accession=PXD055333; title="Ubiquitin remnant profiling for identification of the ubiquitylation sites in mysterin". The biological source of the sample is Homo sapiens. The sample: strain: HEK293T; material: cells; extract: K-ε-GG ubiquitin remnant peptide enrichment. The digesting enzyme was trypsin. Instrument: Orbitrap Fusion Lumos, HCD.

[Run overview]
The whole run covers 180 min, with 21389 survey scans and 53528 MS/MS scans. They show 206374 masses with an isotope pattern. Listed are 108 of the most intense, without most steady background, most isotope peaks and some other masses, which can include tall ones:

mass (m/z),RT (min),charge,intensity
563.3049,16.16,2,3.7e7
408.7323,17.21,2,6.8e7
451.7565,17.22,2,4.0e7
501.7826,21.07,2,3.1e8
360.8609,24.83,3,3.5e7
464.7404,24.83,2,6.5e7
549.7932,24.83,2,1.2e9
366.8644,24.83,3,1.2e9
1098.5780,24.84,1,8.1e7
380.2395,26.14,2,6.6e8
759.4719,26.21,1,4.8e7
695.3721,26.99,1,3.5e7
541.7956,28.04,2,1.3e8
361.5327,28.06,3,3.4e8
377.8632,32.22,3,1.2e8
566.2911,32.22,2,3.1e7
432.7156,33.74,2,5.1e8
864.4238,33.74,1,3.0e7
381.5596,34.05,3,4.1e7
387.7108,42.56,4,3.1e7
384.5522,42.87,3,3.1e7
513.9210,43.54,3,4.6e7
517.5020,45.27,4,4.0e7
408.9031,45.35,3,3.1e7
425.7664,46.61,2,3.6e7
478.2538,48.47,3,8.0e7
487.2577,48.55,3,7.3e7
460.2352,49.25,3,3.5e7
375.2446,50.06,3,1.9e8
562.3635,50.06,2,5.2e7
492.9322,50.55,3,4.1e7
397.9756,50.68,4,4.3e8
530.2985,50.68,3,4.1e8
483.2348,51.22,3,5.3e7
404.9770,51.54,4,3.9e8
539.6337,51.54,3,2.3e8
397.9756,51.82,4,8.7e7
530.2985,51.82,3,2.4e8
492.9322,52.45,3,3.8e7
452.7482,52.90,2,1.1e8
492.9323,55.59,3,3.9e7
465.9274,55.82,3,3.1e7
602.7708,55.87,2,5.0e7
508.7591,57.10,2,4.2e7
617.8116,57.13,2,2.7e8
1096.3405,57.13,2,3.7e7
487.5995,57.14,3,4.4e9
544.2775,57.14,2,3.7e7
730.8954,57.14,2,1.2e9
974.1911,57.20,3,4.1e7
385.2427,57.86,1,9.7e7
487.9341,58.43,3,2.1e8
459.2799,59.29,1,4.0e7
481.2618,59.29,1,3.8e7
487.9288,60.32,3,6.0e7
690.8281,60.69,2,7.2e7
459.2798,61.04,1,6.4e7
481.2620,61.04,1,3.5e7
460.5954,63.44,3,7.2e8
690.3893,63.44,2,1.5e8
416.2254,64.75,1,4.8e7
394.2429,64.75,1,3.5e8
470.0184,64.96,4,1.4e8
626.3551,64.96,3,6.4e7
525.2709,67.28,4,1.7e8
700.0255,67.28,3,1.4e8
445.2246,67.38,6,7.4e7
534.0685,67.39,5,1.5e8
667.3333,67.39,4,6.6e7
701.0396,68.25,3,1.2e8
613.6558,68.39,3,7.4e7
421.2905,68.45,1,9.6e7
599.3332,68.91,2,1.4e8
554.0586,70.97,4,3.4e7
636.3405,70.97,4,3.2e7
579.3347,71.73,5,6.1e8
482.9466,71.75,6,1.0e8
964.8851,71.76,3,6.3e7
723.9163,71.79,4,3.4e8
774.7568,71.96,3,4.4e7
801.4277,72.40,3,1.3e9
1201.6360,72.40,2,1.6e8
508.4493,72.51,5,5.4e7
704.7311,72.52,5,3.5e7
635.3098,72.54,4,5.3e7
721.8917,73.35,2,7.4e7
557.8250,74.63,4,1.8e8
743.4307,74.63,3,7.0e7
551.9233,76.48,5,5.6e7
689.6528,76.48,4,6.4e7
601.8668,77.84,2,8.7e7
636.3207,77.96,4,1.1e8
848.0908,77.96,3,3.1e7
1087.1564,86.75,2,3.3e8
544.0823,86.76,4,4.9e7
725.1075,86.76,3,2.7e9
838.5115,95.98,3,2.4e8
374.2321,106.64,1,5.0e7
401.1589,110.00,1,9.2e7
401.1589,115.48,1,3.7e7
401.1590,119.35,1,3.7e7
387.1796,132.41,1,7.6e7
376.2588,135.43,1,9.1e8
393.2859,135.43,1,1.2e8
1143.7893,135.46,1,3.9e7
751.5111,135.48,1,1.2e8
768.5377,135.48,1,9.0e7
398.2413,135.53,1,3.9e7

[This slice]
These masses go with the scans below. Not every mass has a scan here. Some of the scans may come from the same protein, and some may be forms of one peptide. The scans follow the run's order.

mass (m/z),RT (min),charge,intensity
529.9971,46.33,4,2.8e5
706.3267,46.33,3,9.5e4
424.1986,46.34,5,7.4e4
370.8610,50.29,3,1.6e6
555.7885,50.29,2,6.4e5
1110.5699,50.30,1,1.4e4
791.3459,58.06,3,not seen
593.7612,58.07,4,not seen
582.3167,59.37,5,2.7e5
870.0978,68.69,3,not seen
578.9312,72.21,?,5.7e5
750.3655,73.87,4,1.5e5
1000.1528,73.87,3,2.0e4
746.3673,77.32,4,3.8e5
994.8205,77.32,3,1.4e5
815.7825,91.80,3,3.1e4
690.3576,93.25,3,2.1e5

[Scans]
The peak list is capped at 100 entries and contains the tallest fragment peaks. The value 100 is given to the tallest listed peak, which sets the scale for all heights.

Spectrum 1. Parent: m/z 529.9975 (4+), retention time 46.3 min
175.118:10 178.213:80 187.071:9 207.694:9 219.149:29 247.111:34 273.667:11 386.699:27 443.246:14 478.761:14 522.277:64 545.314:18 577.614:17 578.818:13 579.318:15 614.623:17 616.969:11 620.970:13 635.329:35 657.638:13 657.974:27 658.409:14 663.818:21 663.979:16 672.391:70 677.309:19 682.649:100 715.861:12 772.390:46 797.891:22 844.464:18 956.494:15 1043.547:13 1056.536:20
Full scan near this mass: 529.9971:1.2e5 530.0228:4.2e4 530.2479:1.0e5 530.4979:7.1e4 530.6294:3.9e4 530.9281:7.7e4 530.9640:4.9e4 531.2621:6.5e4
Fragment ions: 175.12 is y1, 635.33 is y4, 772.39 is y5, 386.70 is y5(2+), 443.25 is y6(2+), 478.76 is y7(2+), 1043.55 is y8, 522.28 is y8(2+), 578.82 is y9(2+), 715.86 is y11(2+), 577.61 is y13(3+), 682.65 is y16(3+), 187.07 is internal GE, 579.32 is y9(2+)+i
Proposed peptide: AGEEHYNC[+57.0215]ISALHK[+114.0429]SMR - near certain
Source protein: ATPase WRNIP1 (WRNIP1, Q96S55)

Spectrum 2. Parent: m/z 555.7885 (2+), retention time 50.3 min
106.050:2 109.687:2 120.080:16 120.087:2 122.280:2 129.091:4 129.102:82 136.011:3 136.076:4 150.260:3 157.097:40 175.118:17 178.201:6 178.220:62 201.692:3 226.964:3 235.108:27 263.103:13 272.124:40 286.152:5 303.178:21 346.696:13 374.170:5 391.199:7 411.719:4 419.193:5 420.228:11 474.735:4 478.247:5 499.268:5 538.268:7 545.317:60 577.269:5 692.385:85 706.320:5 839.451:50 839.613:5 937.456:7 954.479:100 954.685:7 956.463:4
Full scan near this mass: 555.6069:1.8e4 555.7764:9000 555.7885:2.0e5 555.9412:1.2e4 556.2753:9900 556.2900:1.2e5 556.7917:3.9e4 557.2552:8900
Fragment ions: 175.12 is y1, 303.18 is y2, 545.32 is y3, 692.39 is y4, 346.70 is y4(2+), 839.45 is y5, 420.23 is y5(2+), 954.48 is y6, 157.10 is b2, 272.12 is b3, 419.19 is b4, 286.15 is y2-NH3, 411.72 is y5-NH3(2+), 937.46 is y6-NH3, 129.10 is a2, 391.20 is a4, 235.11 is internal DF-CO, 263.10 is internal DF, 120.08 is Imm-F
Proposed peptide: GVDFFK[+114.0429]QR - near certain
Source protein: ATPase WRNIP1 (WRNIP1, Q96S55)

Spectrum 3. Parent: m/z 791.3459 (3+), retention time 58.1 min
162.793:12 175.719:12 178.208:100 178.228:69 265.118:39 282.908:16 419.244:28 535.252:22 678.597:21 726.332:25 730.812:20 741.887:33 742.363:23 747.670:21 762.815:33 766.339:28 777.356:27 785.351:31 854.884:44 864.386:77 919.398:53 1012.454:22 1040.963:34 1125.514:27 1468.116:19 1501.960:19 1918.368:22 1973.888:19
Fragment ions: 419.24 is y3, 777.36 is y6, 864.39 is y7, 762.82 is y12(2+), 854.88 is y14(2+), 919.40 is y15(2+), 535.25 is b3, 730.81 is y12-CH4SO(2+), 265.12 is a2, 785.35 is p-H2O(3+)
Proposed peptide: EYK[+114.0429]EAIHDM[+15.9949]NFSNEDMIR - very likely
Source protein: Transcription elongation factor A protein-like 4 (TCEAL4, Q96EI5)

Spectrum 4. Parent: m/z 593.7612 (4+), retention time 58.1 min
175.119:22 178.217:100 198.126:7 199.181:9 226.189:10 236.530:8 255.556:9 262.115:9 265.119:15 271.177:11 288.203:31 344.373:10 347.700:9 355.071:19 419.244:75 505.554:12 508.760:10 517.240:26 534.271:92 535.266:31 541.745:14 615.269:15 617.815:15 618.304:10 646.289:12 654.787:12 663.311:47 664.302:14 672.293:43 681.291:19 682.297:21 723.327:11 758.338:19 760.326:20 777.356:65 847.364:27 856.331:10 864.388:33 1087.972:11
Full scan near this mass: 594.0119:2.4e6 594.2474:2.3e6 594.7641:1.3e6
Same neutral mass as scan 3, at another charge and at about the same time. Recurring here: that scan's y3, y6 and y7.
Fragment ions: 175.12 is y1, 288.20 is y2, 419.24 is y3, 534.27 is y4, 663.31 is y5, 777.36 is y6, 864.39 is y7, 681.29 is b10(2+), 271.18 is y2-NH3, 760.33 is y6-NH3, 847.36 is y7-NH3, 517.24 is b3-H2O, 646.29 is b4-H2O, 541.75 is b8-H2O(2+), 615.27 is b9-H2O(2+), 672.29 is b10-H2O(2+), 265.12 is a2
Proposed peptide: EYK[+114.0429]EAIHDM[+15.9949]NFSNEDMIR - near certain
Source protein: Transcription elongation factor A protein-like 4 (TCEAL4, Q96EI5)

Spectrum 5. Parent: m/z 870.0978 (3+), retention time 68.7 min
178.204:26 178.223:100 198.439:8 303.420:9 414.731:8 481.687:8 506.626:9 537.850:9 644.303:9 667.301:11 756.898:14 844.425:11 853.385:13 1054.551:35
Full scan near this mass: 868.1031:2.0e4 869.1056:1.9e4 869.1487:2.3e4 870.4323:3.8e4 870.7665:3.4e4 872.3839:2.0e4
Fragment ions: 644.30 is y5, 844.43 is y7, 1054.55 is y9, 667.30 is b6, 853.39 is b7
Proposed peptide: ETHADLWPAK[+114.0429]QYPLVTPNEER - very likely
Source protein: Coatomer subunit beta' (COPB2, P35606)

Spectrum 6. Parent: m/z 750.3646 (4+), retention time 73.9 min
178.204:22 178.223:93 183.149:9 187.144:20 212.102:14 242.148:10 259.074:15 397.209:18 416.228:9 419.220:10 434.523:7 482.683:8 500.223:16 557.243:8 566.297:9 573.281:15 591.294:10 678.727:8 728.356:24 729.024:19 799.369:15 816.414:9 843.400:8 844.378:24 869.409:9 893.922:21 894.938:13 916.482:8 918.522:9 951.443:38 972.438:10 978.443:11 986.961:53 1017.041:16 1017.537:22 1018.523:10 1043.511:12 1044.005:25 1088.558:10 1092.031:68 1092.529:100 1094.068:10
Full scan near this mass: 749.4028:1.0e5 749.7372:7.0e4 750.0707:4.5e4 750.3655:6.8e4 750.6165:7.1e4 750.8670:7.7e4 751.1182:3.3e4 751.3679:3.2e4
Fragment ions: 419.22 is y4, 566.30 is y5, 844.38 is y7, 972.44 is y8, 843.40 is y14(2+), 893.92 is y15(2+), 951.44 is y16(2+), 986.96 is y17(2+), 1043.51 is y18(2+), 1092.03 is y19(2+), 728.36 is y19(3+), 816.41 is b6, 978.44 is y17-NH3(2+), 212.10 is b2-CH4SO, 259.07 is b2-NH3, 500.22 is b4-NH3, 557.24 is b5-NH3, 799.37 is b6-NH3, 397.21 is internal PLAD, 1044.01 is y18(2+)+i, 1092.53 is y19(2+)+i
Proposed peptide: QM[+15.9949]LQGK[+114.0429]PLADTMRPDTLQDYFGQSK - very likely
Source protein: ATPase WRNIP1 (WRNIP1, Q96S55)

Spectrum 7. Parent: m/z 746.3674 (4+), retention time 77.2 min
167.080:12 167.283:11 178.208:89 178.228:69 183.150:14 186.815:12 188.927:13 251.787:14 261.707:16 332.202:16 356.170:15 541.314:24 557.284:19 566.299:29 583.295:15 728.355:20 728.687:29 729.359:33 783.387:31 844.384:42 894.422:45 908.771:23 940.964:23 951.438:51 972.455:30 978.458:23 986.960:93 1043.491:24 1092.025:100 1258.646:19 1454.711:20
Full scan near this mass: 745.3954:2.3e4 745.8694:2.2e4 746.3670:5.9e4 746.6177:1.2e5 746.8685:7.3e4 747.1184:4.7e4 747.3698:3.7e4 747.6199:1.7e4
Relative to scan 6, the neutral mass is about 15.99 Da lighter. The peaks in common include scan 6's y5, y7, y8, y16(2+), y17(2+), y18(2+), y19(2+) and y19(3+).
Fragment ions: 566.30 is y5, 729.36 is y6, 844.38 is y7, 972.46 is y8, 951.44 is y16(2+), 986.96 is y17(2+), 1043.49 is y18(2+), 1092.03 is y19(2+), 728.36 is y19(3+), 978.46 is y17-NH3(2+), 356.17 is b3-NH3, 783.39 is b6-NH3, 940.96 is b16-NH3(2+), 541.31 is internal LQGK[+114.0429], 728.69 is y19(3+)+i
Proposed peptide: QMLQGK[+114.0429]PLADTMRPDTLQDYFGQSK - very likely
Source protein: ATPase WRNIP1 (WRNIP1, Q96S55)

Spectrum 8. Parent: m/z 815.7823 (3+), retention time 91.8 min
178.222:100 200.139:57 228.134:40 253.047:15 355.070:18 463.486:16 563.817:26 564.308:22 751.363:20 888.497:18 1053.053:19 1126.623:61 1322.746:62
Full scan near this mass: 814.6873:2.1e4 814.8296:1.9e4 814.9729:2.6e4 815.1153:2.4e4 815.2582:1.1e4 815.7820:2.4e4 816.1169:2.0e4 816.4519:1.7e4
Fragment ions: 1126.62 is y9, 563.82 is y9(2+), 1322.75 is y11, 888.50 is y15(2+), 228.13 is b2, 200.14 is a2
Proposed peptide: NILPMTPVWAPVPNLNADLK[+114.0429]K - very likely or NILPMTPVWAPVPNLNADLKK[+114.0429] - long shot
Positional isomers that this scan does not fully resolve.
Source protein: Protein transport protein Sec24B (SEC24B, O95487)

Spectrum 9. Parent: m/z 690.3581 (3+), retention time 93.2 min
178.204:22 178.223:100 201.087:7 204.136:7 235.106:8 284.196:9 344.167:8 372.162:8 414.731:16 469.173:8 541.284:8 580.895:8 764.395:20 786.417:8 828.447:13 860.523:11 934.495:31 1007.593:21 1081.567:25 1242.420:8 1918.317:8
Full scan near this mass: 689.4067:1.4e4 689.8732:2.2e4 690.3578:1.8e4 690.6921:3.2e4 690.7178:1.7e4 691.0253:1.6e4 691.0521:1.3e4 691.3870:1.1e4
Fragment ions: 764.40 is y6, 934.50 is y8, 1081.57 is y9, 541.28 is y9(2+), 201.09 is b2
Proposed peptide: EAMTDIITLFGLSSNSK[+114.0429]K - toss-up
Source protein: Carnitine O-palmitoyltransferase 1, liver isoform (CPT1A, P50416), if the peptide is right

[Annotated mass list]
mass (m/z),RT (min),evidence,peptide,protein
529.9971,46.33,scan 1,AGEEHYNC[+57.0215]ISALHK[+114.0429]SMR,WRNIP1
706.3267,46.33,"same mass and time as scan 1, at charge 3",AGEEHYNC[+57.0215]ISALHK[+114.0429]SMR,WRNIP1
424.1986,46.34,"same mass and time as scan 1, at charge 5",AGEEHYNC[+57.0215]ISALHK[+114.0429]SMR,WRNIP1
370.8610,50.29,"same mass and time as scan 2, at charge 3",GVDFFK[+114.0429]QR,WRNIP1
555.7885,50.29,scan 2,GVDFFK[+114.0429]QR,WRNIP1
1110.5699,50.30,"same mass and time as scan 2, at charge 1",GVDFFK[+114.0429]QR,WRNIP1
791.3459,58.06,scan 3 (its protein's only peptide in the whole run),EYK[+114.0429]EAIHDM[+15.9949]NFSNEDMIR,TCEAL4 (rests on one peptide)
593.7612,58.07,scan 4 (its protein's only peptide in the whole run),EYK[+114.0429]EAIHDM[+15.9949]NFSNEDMIR,TCEAL4 (rests on one peptide)
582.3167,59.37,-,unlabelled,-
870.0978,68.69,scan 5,ETHADLWPAK[+114.0429]QYPLVTPNEER,COPB2
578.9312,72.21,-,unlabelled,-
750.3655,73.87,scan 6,QM[+15.9949]LQGK[+114.0429]PLADTMRPDTLQDYFGQSK,WRNIP1
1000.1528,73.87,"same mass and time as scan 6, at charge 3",QM[+15.9949]LQGK[+114.0429]PLADTMRPDTLQDYFGQSK,WRNIP1
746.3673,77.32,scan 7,QMLQGK[+114.0429]PLADTMRPDTLQDYFGQSK,WRNIP1
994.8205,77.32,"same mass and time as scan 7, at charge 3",QMLQGK[+114.0429]PLADTMRPDTLQDYFGQSK,WRNIP1
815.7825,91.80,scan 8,NILPMTPVWAPVPNLNADLK[+114.0429]K (site uncertain),SEC24B
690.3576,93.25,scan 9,EAMTDIITLFGLSSNSK[+114.0429]K (uncertain),"CPT1A, if the peptide is right"

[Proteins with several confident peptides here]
- Scans 1, 2, 6 and 7: 3 peptides of ATPase WRNIP1 (WRNIP1, Q96S55). These scans cover residues 220-244, 495-511 and 656-663 of its 665 residues.